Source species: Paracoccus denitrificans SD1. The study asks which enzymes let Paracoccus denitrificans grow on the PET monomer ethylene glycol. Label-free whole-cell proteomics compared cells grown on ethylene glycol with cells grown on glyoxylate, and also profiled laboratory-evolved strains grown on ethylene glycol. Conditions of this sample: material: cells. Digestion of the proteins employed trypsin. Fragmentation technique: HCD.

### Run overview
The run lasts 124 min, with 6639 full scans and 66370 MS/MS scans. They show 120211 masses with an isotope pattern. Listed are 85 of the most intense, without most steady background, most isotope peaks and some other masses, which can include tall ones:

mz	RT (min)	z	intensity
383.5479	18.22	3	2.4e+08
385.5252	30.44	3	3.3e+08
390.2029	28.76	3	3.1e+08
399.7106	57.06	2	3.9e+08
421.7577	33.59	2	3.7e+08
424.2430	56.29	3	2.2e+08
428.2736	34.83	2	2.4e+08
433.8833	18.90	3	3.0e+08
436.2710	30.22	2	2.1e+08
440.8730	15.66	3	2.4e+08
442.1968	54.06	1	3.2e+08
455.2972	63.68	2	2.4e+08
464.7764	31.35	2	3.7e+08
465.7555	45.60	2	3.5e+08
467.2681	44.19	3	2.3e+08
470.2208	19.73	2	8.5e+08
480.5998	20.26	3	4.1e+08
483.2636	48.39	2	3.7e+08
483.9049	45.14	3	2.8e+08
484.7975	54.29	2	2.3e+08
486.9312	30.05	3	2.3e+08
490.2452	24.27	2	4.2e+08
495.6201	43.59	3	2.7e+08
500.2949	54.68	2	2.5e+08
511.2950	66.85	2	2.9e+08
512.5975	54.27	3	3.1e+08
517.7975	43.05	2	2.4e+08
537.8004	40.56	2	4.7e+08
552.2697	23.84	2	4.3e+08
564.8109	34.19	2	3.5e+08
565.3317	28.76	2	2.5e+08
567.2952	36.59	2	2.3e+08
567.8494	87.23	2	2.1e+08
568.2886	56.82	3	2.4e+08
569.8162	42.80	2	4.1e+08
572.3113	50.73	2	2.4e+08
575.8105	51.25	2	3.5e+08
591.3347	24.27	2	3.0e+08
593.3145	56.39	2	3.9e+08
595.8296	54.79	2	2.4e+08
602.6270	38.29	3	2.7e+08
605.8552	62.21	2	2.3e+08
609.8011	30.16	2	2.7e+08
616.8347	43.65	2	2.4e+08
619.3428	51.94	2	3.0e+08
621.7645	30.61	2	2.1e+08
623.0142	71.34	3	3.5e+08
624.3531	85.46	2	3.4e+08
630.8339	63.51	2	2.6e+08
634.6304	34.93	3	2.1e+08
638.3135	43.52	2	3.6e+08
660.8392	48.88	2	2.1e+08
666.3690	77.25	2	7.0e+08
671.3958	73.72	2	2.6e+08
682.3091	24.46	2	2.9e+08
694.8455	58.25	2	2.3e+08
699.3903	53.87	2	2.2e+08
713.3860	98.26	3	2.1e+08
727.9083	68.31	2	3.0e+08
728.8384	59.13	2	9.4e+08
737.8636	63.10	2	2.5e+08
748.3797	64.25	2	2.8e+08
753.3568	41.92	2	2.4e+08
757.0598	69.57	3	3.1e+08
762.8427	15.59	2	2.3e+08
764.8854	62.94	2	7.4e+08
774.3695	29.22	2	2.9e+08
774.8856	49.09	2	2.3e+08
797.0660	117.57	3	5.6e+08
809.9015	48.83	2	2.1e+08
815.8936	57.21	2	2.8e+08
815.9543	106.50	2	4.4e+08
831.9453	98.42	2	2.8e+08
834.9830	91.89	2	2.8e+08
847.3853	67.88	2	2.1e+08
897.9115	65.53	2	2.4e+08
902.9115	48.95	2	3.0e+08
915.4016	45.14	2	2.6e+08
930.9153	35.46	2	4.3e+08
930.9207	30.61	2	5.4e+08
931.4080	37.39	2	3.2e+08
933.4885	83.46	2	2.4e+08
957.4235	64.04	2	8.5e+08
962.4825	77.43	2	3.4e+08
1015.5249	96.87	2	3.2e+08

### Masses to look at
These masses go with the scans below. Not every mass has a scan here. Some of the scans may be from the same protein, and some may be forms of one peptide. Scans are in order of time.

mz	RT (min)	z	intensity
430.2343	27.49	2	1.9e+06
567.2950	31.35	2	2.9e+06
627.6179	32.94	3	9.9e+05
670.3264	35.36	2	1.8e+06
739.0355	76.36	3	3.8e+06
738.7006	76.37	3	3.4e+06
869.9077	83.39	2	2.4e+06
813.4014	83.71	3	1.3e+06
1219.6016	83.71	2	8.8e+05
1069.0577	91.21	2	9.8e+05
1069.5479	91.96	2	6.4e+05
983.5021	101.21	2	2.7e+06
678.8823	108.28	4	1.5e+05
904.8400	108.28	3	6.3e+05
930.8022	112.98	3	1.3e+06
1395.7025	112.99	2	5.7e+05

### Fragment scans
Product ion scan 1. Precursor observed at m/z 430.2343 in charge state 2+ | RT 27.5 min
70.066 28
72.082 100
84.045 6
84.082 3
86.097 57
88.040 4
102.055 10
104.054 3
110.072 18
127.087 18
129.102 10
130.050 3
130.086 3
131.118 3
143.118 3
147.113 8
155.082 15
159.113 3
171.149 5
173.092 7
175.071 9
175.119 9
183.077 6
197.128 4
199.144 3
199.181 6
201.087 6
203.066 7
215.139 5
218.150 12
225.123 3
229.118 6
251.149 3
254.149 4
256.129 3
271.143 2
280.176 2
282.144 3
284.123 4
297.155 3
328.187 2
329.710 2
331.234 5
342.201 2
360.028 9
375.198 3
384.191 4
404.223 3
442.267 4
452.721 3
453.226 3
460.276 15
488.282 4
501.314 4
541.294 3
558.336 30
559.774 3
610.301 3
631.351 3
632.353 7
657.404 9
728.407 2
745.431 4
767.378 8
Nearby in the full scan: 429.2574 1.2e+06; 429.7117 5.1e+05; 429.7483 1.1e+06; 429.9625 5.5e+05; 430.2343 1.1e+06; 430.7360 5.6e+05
Peaks accounted for:
175.119 → y1 +R
501.314 → y4 +NVL
558.336 → y5 +G
657.404 → y6 +V
203.066 → b2 +DS
284.123 → b3-H2O
88.040 → a1
175.071 → a2
72.082 → Imm-V
86.097 → Imm-L/I
Candidate: DSVGNVLR (0.95)

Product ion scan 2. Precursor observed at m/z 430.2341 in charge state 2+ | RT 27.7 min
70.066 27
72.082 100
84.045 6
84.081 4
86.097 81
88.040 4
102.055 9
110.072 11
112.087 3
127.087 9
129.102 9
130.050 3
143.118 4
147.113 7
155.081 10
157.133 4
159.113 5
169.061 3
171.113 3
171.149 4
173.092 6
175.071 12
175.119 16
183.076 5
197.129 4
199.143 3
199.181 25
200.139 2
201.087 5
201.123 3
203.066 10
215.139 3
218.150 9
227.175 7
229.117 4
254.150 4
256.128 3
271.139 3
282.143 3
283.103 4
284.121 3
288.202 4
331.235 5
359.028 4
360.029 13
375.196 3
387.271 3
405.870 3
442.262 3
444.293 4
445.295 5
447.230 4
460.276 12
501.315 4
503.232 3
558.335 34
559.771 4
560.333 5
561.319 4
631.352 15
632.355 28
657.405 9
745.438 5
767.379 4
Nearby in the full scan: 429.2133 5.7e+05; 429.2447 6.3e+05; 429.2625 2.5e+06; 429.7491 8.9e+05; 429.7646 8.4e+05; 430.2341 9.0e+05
Same precursor as scan 1 and at about the same time. Recurring here: that scan's b2, y1, y4, y5 and y6.
Peaks accounted for:
175.119 → y1 +R
288.202 → y2 +L
387.271 → y3 +V
501.315 → y4 +N
558.335 → y5 +G
657.405 → y6 +V
203.066 → b2 +DS
284.121 → b3-H2O
88.040 → a1
175.071 → a2
271.139 → VGN internal
72.082 → Imm-V
86.097 → Imm-L/I
112.087 → Imm-R-NH3
Candidate: DSVGNVLR (0.99)

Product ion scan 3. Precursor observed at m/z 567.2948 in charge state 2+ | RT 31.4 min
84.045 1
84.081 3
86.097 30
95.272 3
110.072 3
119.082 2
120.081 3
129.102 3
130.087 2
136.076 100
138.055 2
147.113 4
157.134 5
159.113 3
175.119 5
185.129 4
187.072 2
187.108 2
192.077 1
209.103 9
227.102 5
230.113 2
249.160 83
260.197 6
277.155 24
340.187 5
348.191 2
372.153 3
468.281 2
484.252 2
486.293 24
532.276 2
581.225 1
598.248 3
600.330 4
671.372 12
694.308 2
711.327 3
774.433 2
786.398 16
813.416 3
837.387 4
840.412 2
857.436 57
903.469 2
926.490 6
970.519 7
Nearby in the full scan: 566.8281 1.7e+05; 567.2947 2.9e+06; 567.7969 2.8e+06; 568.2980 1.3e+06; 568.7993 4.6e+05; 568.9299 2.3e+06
Peaks accounted for:
147.113 → y1 +K
260.197 → y2 +L
486.293 → y4 +PE
600.330 → y5 +N
671.372 → y6 +A
786.398 → y7 +D
857.436 → y8 +A
970.519 → y9 +L
277.155 → b2 +YL
348.191 → b3 +A
129.102 → y1-H2O
130.087 → y1-NH3
468.281 → y4-H2O
840.412 → y8-NH3
249.160 → a2
157.134 → LA-CO internal
185.129 → LA internal
187.072 → AD internal
227.102 → PE internal
340.187 → PEL internal
372.153 → ADAN internal
84.045 → Imm-E-H2O
84.081 → Imm-K-NH3
86.097 → Imm-L/I
136.076 → Imm-Y
Candidate: YLADANPELK (0.99)

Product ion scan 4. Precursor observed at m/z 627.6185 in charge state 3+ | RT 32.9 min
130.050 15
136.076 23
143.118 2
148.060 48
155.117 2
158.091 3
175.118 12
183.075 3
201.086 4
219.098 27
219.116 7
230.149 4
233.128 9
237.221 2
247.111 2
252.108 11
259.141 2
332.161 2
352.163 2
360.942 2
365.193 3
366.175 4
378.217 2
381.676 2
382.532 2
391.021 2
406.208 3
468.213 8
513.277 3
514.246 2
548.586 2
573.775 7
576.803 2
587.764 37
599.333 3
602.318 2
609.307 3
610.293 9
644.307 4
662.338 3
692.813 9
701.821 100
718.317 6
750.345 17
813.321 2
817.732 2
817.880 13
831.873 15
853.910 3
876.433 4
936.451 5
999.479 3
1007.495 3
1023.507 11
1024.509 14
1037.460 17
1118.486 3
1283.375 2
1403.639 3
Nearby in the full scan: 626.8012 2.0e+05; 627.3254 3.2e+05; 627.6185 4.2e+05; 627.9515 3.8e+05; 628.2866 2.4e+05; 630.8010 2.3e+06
Peaks accounted for:
148.060 → y1 +E
219.098 → y2 +A
1037.460 → b9
587.764 → b10^2 +H
644.307 → b11^2 +I
701.821 → b12^2 +D
750.345 → b13^2 +P
831.873 → b14^2 +Y
130.050 → y1-H2O
201.086 → y2-H2O
692.813 → b12-H2O^2
332.161 → PYA internal
366.175 → HID internal
136.076 → Imm-Y
Candidate: RHELGEEGEHIDPYAE (0.90)

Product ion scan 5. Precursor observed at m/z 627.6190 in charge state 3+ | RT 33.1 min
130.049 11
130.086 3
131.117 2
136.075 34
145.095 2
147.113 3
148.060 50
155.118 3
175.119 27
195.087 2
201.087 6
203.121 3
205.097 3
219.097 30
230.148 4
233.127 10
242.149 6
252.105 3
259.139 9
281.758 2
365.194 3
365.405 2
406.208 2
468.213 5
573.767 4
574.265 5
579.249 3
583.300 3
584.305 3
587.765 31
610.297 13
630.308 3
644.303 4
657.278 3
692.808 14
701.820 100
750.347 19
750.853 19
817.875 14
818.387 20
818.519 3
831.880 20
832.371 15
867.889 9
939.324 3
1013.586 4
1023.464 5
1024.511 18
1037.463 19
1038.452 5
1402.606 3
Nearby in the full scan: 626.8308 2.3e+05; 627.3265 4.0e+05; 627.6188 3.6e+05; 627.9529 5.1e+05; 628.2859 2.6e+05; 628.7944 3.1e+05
Same precursor as scan 4 and at about the same time. Shared peaks include that scan's b9, b10^2, b11^2, b12^2, b13^2, b14^2, y1 and y2.
Peaks accounted for:
148.060 → y1 +E
219.097 → y2 +A
1037.463 → b9
587.765 → b10^2 +H
644.303 → b11^2 +I
701.820 → b12^2 +D
750.347 → b13^2 +P
831.880 → b14^2 +Y
130.049 → y1-H2O
201.087 → y2-H2O
579.249 → b10-NH3^2
692.808 → b12-H2O^2
136.075 → Imm-Y
750.853 → b13^2 13C
Candidate: RHELGEEGEHIDPYAE (0.90)

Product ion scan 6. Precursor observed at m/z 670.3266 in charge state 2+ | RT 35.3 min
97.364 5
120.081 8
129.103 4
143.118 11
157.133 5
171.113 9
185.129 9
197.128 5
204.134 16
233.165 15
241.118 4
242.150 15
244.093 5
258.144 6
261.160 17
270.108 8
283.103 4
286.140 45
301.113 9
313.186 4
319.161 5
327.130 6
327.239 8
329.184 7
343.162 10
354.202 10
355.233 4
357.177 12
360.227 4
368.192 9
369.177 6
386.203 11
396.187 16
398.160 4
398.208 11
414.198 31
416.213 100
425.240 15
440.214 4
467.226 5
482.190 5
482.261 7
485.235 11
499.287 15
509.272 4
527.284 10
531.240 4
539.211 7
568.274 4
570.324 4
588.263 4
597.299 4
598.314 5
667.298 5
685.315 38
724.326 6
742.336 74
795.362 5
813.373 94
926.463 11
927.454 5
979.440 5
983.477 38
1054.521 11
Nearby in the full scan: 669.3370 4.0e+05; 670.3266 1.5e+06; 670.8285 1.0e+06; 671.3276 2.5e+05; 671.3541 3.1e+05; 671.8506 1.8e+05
Peaks accounted for: nothing assigned
Candidate: no confident match

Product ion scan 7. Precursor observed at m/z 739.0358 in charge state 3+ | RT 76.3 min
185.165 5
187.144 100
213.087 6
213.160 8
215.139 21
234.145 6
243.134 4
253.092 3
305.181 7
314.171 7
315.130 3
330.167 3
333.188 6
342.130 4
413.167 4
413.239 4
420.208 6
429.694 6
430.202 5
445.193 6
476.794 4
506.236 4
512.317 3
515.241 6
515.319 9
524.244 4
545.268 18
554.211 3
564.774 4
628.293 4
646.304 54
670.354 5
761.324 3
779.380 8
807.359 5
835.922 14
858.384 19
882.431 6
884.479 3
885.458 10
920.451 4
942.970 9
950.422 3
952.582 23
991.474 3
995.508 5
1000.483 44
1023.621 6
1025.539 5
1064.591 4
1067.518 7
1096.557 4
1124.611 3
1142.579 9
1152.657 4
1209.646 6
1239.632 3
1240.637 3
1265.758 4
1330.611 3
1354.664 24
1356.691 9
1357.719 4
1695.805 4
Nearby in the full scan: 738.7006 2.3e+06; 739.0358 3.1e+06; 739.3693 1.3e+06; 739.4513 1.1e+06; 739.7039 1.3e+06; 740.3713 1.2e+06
Peaks accounted for:
234.145 → y2 +SK
305.181 → y3 +A
420.208 → y4 +D
646.304 → y6 +PE
761.324 → y7 +D
858.384 → y8 +P
429.694 → y8^2
1330.611 → y12
779.380 → y14^2 +AR
835.922 → y15^2 +L
885.458 → y16^2 +V
942.970 → y17^2 +D
1000.483 → y18^2 +D
215.139 → b2 +TI
330.167 → b3 +D
445.193 → b4 +D
884.479 → b8
1096.557 → b10 +PD
1209.646 → b11 +L
628.293 → y6-H2O
991.474 → y18-H2O^2
670.354 → b12-NH3^2
187.144 → a2
185.165 → VL-CO internal
213.087 → PD internal
213.160 → VL internal
342.130 → DPE internal
413.167 → PEDA internal
554.211 → PDPED internal
Candidate: TIDDVLARPDLFPDPEDASK selected as M+1 (0.99)

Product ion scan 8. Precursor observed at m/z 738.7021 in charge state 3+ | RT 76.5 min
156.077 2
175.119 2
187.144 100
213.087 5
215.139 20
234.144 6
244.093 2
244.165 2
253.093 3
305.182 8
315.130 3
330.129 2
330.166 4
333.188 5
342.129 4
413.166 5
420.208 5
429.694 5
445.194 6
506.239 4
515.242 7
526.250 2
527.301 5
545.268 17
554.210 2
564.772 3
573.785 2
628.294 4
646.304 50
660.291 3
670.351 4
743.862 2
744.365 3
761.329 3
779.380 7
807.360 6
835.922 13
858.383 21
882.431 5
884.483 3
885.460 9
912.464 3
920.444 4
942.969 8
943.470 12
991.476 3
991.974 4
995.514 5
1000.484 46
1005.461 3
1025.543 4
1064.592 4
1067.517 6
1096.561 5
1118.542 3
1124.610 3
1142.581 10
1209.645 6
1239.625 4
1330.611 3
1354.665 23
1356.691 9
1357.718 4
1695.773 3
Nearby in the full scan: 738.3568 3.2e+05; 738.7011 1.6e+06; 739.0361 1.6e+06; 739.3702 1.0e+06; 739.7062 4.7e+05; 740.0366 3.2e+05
Peaks accounted for:
234.144 → y2 +SK
305.182 → y3 +A
420.208 → y4 +D
646.304 → y6 +PE
761.329 → y7 +D
858.383 → y8 +P
429.694 → y8^2
1118.542 → y10 +LF
1330.611 → y12 +PD
743.862 → y13^2 +R
779.380 → y14^2 +A
835.922 → y15^2 +L
885.460 → y16^2 +V
942.969 → y17^2 +D
1000.484 → y18^2 +D
215.139 → b2 +TI
330.166 → b3 +D
445.194 → b4 +D
884.483 → b8
1096.561 → b10 +PD
1209.645 → b11 +L
628.294 → y6-H2O
991.476 → y18-H2O^2
991.974 → y18-NH3^2
526.250 → b5-H2O
670.351 → b12-NH3^2
187.144 → a2
213.087 → PD internal
330.129 → DDV internal
342.129 → DPE internal
413.166 → PEDA internal
554.210 → PDPED internal
744.365 → y13^2 13C
943.470 → y17^2 13C
Candidate: TIDDVLARPDLFPDPEDASK (0.99)

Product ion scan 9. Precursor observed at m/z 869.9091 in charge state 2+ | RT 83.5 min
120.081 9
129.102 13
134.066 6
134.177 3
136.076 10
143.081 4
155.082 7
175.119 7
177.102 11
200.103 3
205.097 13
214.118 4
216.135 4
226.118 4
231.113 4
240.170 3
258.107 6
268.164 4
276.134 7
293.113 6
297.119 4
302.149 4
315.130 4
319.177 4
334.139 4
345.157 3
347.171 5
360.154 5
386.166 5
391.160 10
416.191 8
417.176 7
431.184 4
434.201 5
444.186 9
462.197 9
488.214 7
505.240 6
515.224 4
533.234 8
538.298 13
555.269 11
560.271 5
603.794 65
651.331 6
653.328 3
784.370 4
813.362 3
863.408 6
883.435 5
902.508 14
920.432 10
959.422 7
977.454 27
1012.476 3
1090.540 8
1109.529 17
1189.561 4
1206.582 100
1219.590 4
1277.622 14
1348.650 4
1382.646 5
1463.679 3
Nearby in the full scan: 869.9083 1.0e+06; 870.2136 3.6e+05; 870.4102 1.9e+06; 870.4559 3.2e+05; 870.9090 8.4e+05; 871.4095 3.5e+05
Peaks accounted for:
175.119 → y1 +R
538.298 → y4 +YLS
653.328 → y5 +D
784.370 → y6 +M
883.435 → y7 +V
1012.476 → y8 +E
1109.529 → y9 +P
555.269 → y9^2
1206.582 → y10 +P
603.794 → y10^2
1277.622 → y11 +A
1348.650 → y12 +A
1463.679 → y13 +D
205.097 → b2 +GF
276.134 → b3 +A
391.160 → b4 +D
462.197 → b5 +A
533.234 → b6 +A
1189.561 → y10-NH3
444.186 → b5-H2O
515.224 → b6-H2O
177.102 → a2
434.201 → a5
505.240 → a6
258.107 → ADA internal
334.139 → FAD internal
120.081 → Imm-F
136.076 → Imm-Y
Candidate: GFADAAPPEVMDYLSR (0.99)
Further peaks fit a co-eluting peptide: AAAMGAEGTAQPGIYELGGPDMLTMR/3 at m/z 870.08, with b2 143.081, b3 214.118, b4 345.157, y5 651.331, y7 863.408, y8 920.432, b11 959.422, y9 977.454, y10 1090.540, y12 1382.646

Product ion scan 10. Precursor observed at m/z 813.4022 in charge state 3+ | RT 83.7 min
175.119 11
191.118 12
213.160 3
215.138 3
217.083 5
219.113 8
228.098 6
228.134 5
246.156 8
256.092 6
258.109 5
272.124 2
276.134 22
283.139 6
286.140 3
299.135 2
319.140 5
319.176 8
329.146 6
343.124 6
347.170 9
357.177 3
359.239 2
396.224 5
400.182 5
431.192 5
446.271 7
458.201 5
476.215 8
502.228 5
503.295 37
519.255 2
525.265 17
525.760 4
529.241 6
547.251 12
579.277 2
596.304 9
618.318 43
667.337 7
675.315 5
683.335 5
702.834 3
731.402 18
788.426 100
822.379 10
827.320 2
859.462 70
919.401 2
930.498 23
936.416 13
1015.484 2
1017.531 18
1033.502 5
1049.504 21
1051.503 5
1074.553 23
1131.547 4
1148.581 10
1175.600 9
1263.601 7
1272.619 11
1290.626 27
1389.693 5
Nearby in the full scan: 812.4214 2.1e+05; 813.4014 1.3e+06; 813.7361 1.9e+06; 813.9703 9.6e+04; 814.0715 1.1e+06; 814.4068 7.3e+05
Peaks accounted for:
175.119 → y1 +R
246.156 → y2 +A
359.239 → y3 +I
446.271 → y4 +S
503.295 → y5 +G
618.318 → y6 +D
731.402 → y7 +L
788.426 → y8 +G
859.462 → y9 +A
930.498 → y10 +A
1017.531 → y11 +S
1074.553 → y12 +G
1175.600 → y13 +T
1290.626 → y14 +D
1389.693 → y15 +V
219.113 → b2 +AF
276.134 → b3 +G
347.170 → b4 +A
476.215 → b5 +E
547.251 → b6 +A
675.315 → b8 +AG
822.379 → b9 +F
936.416 → b10 +N
1049.504 → b11 +L
1148.581 → b12 +V
1263.601 → b13 +D
1272.619 → y14-H2O
458.201 → b5-H2O
529.241 → b6-H2O
919.401 → b10-NH3
1131.547 → b12-NH3
191.118 → a2
319.176 → a4
519.255 → a6
213.160 → LV internal
217.083 → DT internal
228.134 → NL internal
258.109 → GAE internal
272.124 → AEA internal
286.140 → GLD internal
319.140 → GFN internal
329.146 → GAEA internal
357.177 → AGLD internal
Candidate: AFGAEAAGFNLVDTGSAAGLDGSIAR (0.99)

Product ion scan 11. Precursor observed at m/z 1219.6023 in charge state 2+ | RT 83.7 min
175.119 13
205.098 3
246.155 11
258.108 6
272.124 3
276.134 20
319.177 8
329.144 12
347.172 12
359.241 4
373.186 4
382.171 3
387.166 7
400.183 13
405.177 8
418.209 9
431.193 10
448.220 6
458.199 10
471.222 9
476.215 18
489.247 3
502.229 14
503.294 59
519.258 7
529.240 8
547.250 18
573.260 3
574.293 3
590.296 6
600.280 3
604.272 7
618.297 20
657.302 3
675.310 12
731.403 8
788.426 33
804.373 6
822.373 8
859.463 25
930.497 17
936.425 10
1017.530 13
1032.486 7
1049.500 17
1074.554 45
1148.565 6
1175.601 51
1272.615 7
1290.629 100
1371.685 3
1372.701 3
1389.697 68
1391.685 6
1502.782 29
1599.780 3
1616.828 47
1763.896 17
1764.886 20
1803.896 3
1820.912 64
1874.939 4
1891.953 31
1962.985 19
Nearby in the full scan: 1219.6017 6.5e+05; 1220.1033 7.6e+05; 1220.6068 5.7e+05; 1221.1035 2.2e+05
Same neutral mass as scan 10, in a different charge state and at about the same time. The peaks in common include that scan's y8, y9, y10, y11, y12, y13, y14 and y15.
Peaks accounted for:
175.119 → y1 +R
246.155 → y2 +A
359.241 → y3 +I
503.294 → y5 +GS
731.403 → y7 +LD
788.426 → y8 +G
859.463 → y9 +A
930.497 → y10 +A
1017.530 → y11 +S
1074.554 → y12 +G
1175.601 → y13 +T
1290.629 → y14 +D
1389.697 → y15 +V
1502.782 → y16 +L
1616.828 → y17 +N
1763.896 → y18 +F
1891.953 → y20 +AG
1962.985 → y21 +A
276.134 → b3 +AFG
347.172 → b4 +A
476.215 → b5 +E
547.250 → b6 +A
618.297 → b7 +A
675.310 → b8 +G
822.373 → b9 +F
936.425 → b10 +N
1049.500 → b11 +L
1148.565 → b12 +V
1272.615 → y14-H2O
1371.685 → y15-H2O
1599.780 → y17-NH3
1803.896 → y19-NH3
1874.939 → y20-NH3
458.199 → b5-H2O
529.240 → b6-H2O
600.280 → b7-H2O
657.302 → b8-H2O
804.373 → b9-H2O
1032.486 → b11-NH3
319.177 → a4
448.220 → a5
519.258 → a6
590.296 → a7
205.098 → FG internal
258.108 → GAE internal
272.124 → AEA internal
329.144 → GAEA internal
405.177 → FGAE internal
1764.886 → y18 13C
Candidate: AFGAEAAGFNLVDTGSAAGLDGSIAR (0.99)

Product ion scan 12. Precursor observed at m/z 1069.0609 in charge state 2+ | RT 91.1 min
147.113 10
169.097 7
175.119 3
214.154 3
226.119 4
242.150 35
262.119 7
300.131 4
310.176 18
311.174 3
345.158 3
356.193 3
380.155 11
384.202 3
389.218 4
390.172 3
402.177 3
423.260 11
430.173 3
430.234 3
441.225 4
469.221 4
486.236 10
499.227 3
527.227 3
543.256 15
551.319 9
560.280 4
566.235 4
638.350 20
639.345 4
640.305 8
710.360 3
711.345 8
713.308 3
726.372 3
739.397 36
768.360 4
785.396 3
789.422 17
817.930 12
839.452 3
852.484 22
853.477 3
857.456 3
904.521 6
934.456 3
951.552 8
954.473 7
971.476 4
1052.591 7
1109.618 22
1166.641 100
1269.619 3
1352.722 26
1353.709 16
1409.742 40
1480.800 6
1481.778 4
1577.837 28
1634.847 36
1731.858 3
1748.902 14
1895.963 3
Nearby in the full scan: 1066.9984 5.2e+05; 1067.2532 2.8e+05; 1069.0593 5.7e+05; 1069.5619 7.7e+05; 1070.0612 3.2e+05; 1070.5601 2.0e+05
Peaks accounted for:
147.113 → y1 +K
310.176 → y2 +Y
423.260 → y3 +L
551.319 → y4 +Q
638.350 → y5 +S
739.397 → y6 +T
852.484 → y7 +I
951.552 → y8 +V
1052.591 → y9 +T
1109.618 → y10 +G
1166.641 → y11 +G
1352.722 → y12 +W
1409.742 → y13 +G
1577.837 → y15 +PA
789.422 → y15^2
1634.847 → y16 +G
817.930 → y16^2
1748.902 → y17 +N
1895.963 → y18 +F
242.150 → b3 +GAI
389.218 → b4 +F
560.280 → b6 +NG
785.396 → b9 +PAG
971.476 → b10 +W
1731.858 → y17-NH3
486.236 → b5-NH3
543.256 → b6-NH3
640.305 → b7-NH3
710.360 → b8-H2O
711.345 → b8-NH3
768.360 → b9-NH3
214.154 → a3
169.097 → PA internal
226.119 → GPA internal
262.119 → FN internal
402.177 → WGGT internal
469.221 → PAGWG internal
Candidate: GAIFNGPAGWGGTVITSQLYK (0.99)

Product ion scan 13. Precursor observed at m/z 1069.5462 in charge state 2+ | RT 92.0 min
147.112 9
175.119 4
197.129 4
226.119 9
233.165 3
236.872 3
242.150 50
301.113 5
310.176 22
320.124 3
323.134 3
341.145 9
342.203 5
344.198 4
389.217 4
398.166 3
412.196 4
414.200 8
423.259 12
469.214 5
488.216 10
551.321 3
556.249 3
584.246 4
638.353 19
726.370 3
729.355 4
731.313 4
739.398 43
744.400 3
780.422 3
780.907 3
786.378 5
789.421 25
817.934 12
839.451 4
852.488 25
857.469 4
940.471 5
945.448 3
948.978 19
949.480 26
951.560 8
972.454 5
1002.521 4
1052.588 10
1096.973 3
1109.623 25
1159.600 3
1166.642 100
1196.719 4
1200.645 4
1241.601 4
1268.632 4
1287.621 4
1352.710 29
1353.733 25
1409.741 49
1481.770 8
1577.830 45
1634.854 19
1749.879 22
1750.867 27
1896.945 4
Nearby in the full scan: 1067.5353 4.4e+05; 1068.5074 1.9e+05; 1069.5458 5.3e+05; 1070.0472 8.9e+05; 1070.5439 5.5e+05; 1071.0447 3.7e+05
Compared with scan 12, the neutral mass is about 0.97 Da heavier. Shared peaks include that scan's y10, y11, y12, y13, y15, y15^2, y16 and y16^2. Moved by the same mass: that scan's b9 to 786.378, b10 to 972.454, y17 to 1749.879, y18 to 1896.945.
Peaks accounted for:
147.112 → y1 +K
310.176 → y2 +Y
423.259 → y3 +L
551.321 → y4 +Q
638.353 → y5 +S
739.398 → y6 +T
852.488 → y7 +I
1052.588 → y9 +TV
1109.623 → y10 +G
1166.642 → y11 +G
1352.710 → y12 +W
1409.741 → y13 +G
1577.830 → y15 +PA
789.421 → y15^2
1634.854 → y16 +G
817.934 → y16^2
1749.879 → y17 +N[+0.9840]
1896.945 → y18 +F
948.978 → y18^2
242.150 → b3 +GAI
389.217 → b4 +F
729.355 → b8
786.378 → b9 +G
972.454 → b10 +W
780.422 → y15-H2O^2
780.907 → y15-NH3^2
940.471 → y18-NH3^2
226.119 → GPA internal
320.124 → FN[+0.9840]G internal
341.145 → N[+0.9840]GPA internal
412.196 → PAGW internal
949.480 → y18^2 13C
Candidate: GAIFN[+0.9840]GPAGWGGTVITSQLYK (0.99)

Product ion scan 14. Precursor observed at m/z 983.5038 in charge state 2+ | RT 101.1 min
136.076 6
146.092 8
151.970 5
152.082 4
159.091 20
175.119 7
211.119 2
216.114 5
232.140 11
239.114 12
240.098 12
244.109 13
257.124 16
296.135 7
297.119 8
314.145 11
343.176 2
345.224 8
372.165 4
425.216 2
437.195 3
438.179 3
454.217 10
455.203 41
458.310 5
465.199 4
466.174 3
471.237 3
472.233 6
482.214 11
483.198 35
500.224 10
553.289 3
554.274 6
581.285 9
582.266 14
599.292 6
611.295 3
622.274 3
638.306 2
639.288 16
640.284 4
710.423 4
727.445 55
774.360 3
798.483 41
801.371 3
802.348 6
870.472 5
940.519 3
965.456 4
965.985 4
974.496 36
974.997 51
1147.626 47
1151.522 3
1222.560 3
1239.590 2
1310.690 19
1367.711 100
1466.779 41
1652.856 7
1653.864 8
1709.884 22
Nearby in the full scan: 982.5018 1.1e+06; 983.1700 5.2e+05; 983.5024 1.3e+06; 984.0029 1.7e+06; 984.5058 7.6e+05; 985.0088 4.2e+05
Peaks accounted for:
175.119 → y1 +R
232.140 → y2 +G
345.224 → y3 +L
458.310 → y4 +L
727.445 → y7 +PTA
798.483 → y8 +A
1147.626 → y10 +YW
1310.690 → y11 +Y
1367.711 → y12 +G
1466.779 → y13 +V
1652.856 → y14 +W
1709.884 → y15 +G
257.124 → b2 +QQ
314.145 → b3 +G
500.224 → b4 +W
599.292 → b5 +V
710.423 → y7-NH3
239.114 → b2-H2O
240.098 → b2-NH3
296.135 → b3-H2O
297.119 → b3-NH3
482.214 → b4-H2O
483.198 → b4-NH3
581.285 → b5-H2O
582.266 → b5-NH3
638.306 → b6-H2O
639.288 → b6-NH3
801.371 → b7-H2O
802.348 → b7-NH3
472.233 → a4
974.496 → parent-H2O^2
974.997 → parent-NH3^2
216.114 → GW-CO internal
244.109 → GW internal
343.176 → GWV internal
372.165 → QGW internal
471.237 → QGWV internal
136.076 → Imm-Y
159.091 → Imm-W
1653.864 → y14 13C
Candidate: QQGWVGYYWAPTALLGR (0.99)

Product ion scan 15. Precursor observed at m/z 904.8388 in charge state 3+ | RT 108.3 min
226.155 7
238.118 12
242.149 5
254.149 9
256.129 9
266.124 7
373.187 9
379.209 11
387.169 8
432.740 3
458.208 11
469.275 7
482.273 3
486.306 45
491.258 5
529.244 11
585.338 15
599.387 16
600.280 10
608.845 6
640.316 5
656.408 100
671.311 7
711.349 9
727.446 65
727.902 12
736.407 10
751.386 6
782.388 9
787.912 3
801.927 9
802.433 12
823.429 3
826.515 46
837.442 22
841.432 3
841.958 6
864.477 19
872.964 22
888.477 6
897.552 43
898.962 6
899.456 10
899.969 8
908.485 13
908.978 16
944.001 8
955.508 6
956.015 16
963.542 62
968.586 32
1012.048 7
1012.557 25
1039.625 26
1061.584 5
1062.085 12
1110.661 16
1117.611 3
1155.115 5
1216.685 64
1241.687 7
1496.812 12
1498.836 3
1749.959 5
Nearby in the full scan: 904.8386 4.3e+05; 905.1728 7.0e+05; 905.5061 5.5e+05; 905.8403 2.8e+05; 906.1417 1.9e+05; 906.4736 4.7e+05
Peaks accounted for:
486.306 → y4
599.387 → y5 +L
656.408 → y6 +G
727.446 → y7 +A
826.515 → y8 +V
897.552 → y9 +A
968.586 → y10 +A
1039.625 → y11 +A
1110.661 → y12 +A
1496.812 → y16
1749.959 → y19 +PGV
266.124 → b3 +AHG
379.209 → b4 +I
751.386 → b7 +PFQ
864.477 → b8 +I
432.740 → b8^2
963.542 → b9 +V
482.273 → b9^2
1117.611 → b11 +PG
1216.685 → b12 +V
608.845 → b12^2
736.407 → b15^2 +PSA
801.927 → b16^2 +M
837.442 → b17^2 +A
872.964 → b18^2 +A
908.485 → b19^2 +A
944.001 → b20^2 +A
469.275 → y4-NH3
899.969 → b19-NH3^2
238.118 → PSA-H2O internal
242.149 → QI internal
254.149 → VPG internal
256.129 → PSA internal
373.187 → PFQ internal
387.169 → PSAM internal
458.208 → PSAMA internal
529.244 → PSAMAA internal
585.338 → PFQIV internal
802.433 → b16^2 13C
Candidate: AHGIPFQIVPGVPSAMAAAAVAGLPLTR (0.99)

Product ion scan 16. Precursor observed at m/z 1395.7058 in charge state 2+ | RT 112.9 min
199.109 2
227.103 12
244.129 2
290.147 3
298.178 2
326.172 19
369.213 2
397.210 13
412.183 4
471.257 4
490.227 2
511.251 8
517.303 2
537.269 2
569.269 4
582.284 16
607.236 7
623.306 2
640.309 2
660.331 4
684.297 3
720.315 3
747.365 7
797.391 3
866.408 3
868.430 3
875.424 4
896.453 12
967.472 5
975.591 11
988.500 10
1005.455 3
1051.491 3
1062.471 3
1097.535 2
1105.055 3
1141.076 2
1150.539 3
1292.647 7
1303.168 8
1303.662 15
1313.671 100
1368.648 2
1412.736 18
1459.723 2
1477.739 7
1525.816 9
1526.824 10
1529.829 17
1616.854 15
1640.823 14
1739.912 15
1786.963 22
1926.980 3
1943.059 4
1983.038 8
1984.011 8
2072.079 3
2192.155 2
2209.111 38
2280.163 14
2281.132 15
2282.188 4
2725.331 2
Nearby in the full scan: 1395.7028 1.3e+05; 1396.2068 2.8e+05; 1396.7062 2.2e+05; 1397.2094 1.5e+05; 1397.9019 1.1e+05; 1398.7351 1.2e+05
Peaks accounted for:
290.147 → y2 +DR
490.227 → y4 +AE
660.331 → y6 +GL
747.365 → y7 +S
875.424 → y8 +Q
988.500 → y9 +I
1313.671 → y12 +PEV
1412.736 → y13 +V
1525.816 → y14 +L
1640.823 → y15 +D
1739.912 → y16 +V
1983.038 → y18 +GW
2209.111 → y20 +PE
1105.055 → y20^2
2280.163 → y21 +A
1303.168 → y24^2 +PEV
412.183 → b4
511.251 → b5 +V
582.284 → b6 +A
1051.491 → b10
1150.539 → b11 +V
1477.739 → b14 +DLV
1459.723 → b14-H2O
199.109 → PE-CO internal
227.103 → PE internal
326.172 → PEV internal
397.210 → PEVA internal
569.269 → PEGWV internal
623.306 → PEVAPE internal
684.297 → PEGWVD internal
1303.662 → y24^2 13C
1526.824 → y14 13C
Candidate: GQPEVAPEGWVDLVPEVIQSGLAEDR (0.99)

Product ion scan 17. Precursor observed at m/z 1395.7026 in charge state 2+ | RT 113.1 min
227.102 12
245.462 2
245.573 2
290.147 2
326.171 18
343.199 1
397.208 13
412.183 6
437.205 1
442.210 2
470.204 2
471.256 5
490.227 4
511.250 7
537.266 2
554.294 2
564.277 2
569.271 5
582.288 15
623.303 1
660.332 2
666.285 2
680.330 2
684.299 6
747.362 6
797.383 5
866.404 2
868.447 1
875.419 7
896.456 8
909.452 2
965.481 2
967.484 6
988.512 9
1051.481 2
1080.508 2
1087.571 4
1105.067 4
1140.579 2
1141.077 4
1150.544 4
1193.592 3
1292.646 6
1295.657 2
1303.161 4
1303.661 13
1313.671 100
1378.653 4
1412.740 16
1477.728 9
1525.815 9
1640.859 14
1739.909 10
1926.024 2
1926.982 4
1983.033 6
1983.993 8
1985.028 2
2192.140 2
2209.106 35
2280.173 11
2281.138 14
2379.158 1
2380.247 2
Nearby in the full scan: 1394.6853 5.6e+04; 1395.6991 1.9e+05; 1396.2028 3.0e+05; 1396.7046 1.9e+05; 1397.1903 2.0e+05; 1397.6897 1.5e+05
The same precursor as scan 16 and at about the same time. Shared peaks include that scan's y14, y15, y16, y18, y20, y20^2, y21 and y24^2.
Peaks accounted for:
290.147 → y2 +DR
490.227 → y4 +AE
660.332 → y6 +GL
747.362 → y7 +S
875.419 → y8 +Q
988.512 → y9 +I
1087.571 → y10 +V
1313.671 → y12 +PE
1412.740 → y13 +V
1525.815 → y14 +L
1640.859 → y15 +D
1739.909 → y16 +V
1926.024 → y17 +W
1983.033 → y18 +G
2209.106 → y20 +PE
1105.067 → y20^2
2280.173 → y21 +A
1140.579 → y21^2
1303.161 → y24^2 +PEV
412.183 → b4
511.250 → b5 +V
582.288 → b6 +A
1051.481 → b10
1150.544 → b11 +V
1378.653 → b13 +DL
1477.728 → b14 +V
1295.657 → y12-H2O
564.277 → b6-H2O
554.294 → a6
227.102 → PE internal
326.171 → PEV internal
397.208 → PEVA internal
470.204 → PEGW internal
569.271 → PEGWV internal
623.303 → PEVAPE internal
684.299 → PEGWVD internal
1141.077 → y21^2 13C
Candidate: GQPEVAPEGWVDLVPEVIQSGLAEDR (0.99)

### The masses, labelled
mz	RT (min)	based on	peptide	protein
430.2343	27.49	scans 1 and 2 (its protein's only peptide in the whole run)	DSVGNVLR	Alkylphosphonate utilization operon protein PhnA (A1BBA6) (rests on one peptide)
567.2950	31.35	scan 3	YLADANPELK	Substrate-binding region of ABC-type glycine betaine transport system (A1B0L2)
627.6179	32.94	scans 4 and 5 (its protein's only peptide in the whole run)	RHELGEEGEHIDPYAE	VacJ family lipoprotein (A1B3N3) (rests on one peptide)
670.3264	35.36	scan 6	unassigned	-
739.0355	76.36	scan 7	TIDDVLARPDLFPDPEDASK selected as M+1	Substrate-binding region of ABC-type glycine betaine transport system (A1B0L2)
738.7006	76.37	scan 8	TIDDVLARPDLFPDPEDASK	Substrate-binding region of ABC-type glycine betaine transport system (A1B0L2)
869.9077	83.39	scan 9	GFADAAPPEVMDYLSR	Substrate-binding region of ABC-type glycine betaine transport system (A1B0L2)
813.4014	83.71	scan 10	AFGAEAAGFNLVDTGSAAGLDGSIAR	Substrate-binding region of ABC-type glycine betaine transport system (A1B0L2)
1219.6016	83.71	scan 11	AFGAEAAGFNLVDTGSAAGLDGSIAR	Substrate-binding region of ABC-type glycine betaine transport system (A1B0L2)
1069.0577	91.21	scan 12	GAIFNGPAGWGGTVITSQLYK	Substrate-binding region of ABC-type glycine betaine transport system (A1B0L2)
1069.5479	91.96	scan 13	GAIFN[+0.9840]GPAGWGGTVITSQLYK	Substrate-binding region of ABC-type glycine betaine transport system (A1B0L2)
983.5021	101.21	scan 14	QQGWVGYYWAPTALLGR	Substrate-binding region of ABC-type glycine betaine transport system (A1B0L2)
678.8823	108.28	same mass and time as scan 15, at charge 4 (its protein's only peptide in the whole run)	AHGIPFQIVPGVPSAMAAAAVAGLPLTR	uroporphyrinogen-III C-methyltransferase (A1B549) (rests on one peptide)
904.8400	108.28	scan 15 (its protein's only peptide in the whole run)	AHGIPFQIVPGVPSAMAAAAVAGLPLTR	uroporphyrinogen-III C-methyltransferase (A1B549) (rests on one peptide)
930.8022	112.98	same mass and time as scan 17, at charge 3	GQPEVAPEGWVDLVPEVIQSGLAEDR	Substrate-binding region of ABC-type glycine betaine transport system (A1B0L2)
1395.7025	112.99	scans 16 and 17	GQPEVAPEGWVDLVPEVIQSGLAEDR	Substrate-binding region of ABC-type glycine betaine transport system (A1B0L2)

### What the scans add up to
- Scans 3, 7, 8, 9, 10, 11, 12, 13, 14, 16 and 17: 7 peptides of Substrate-binding region of ABC-type glycine betaine transport system (Pden_0945, A1B0L2). These scans cover residues 76-101, 122-198, 203-219 and 265-280 of its 333 residues.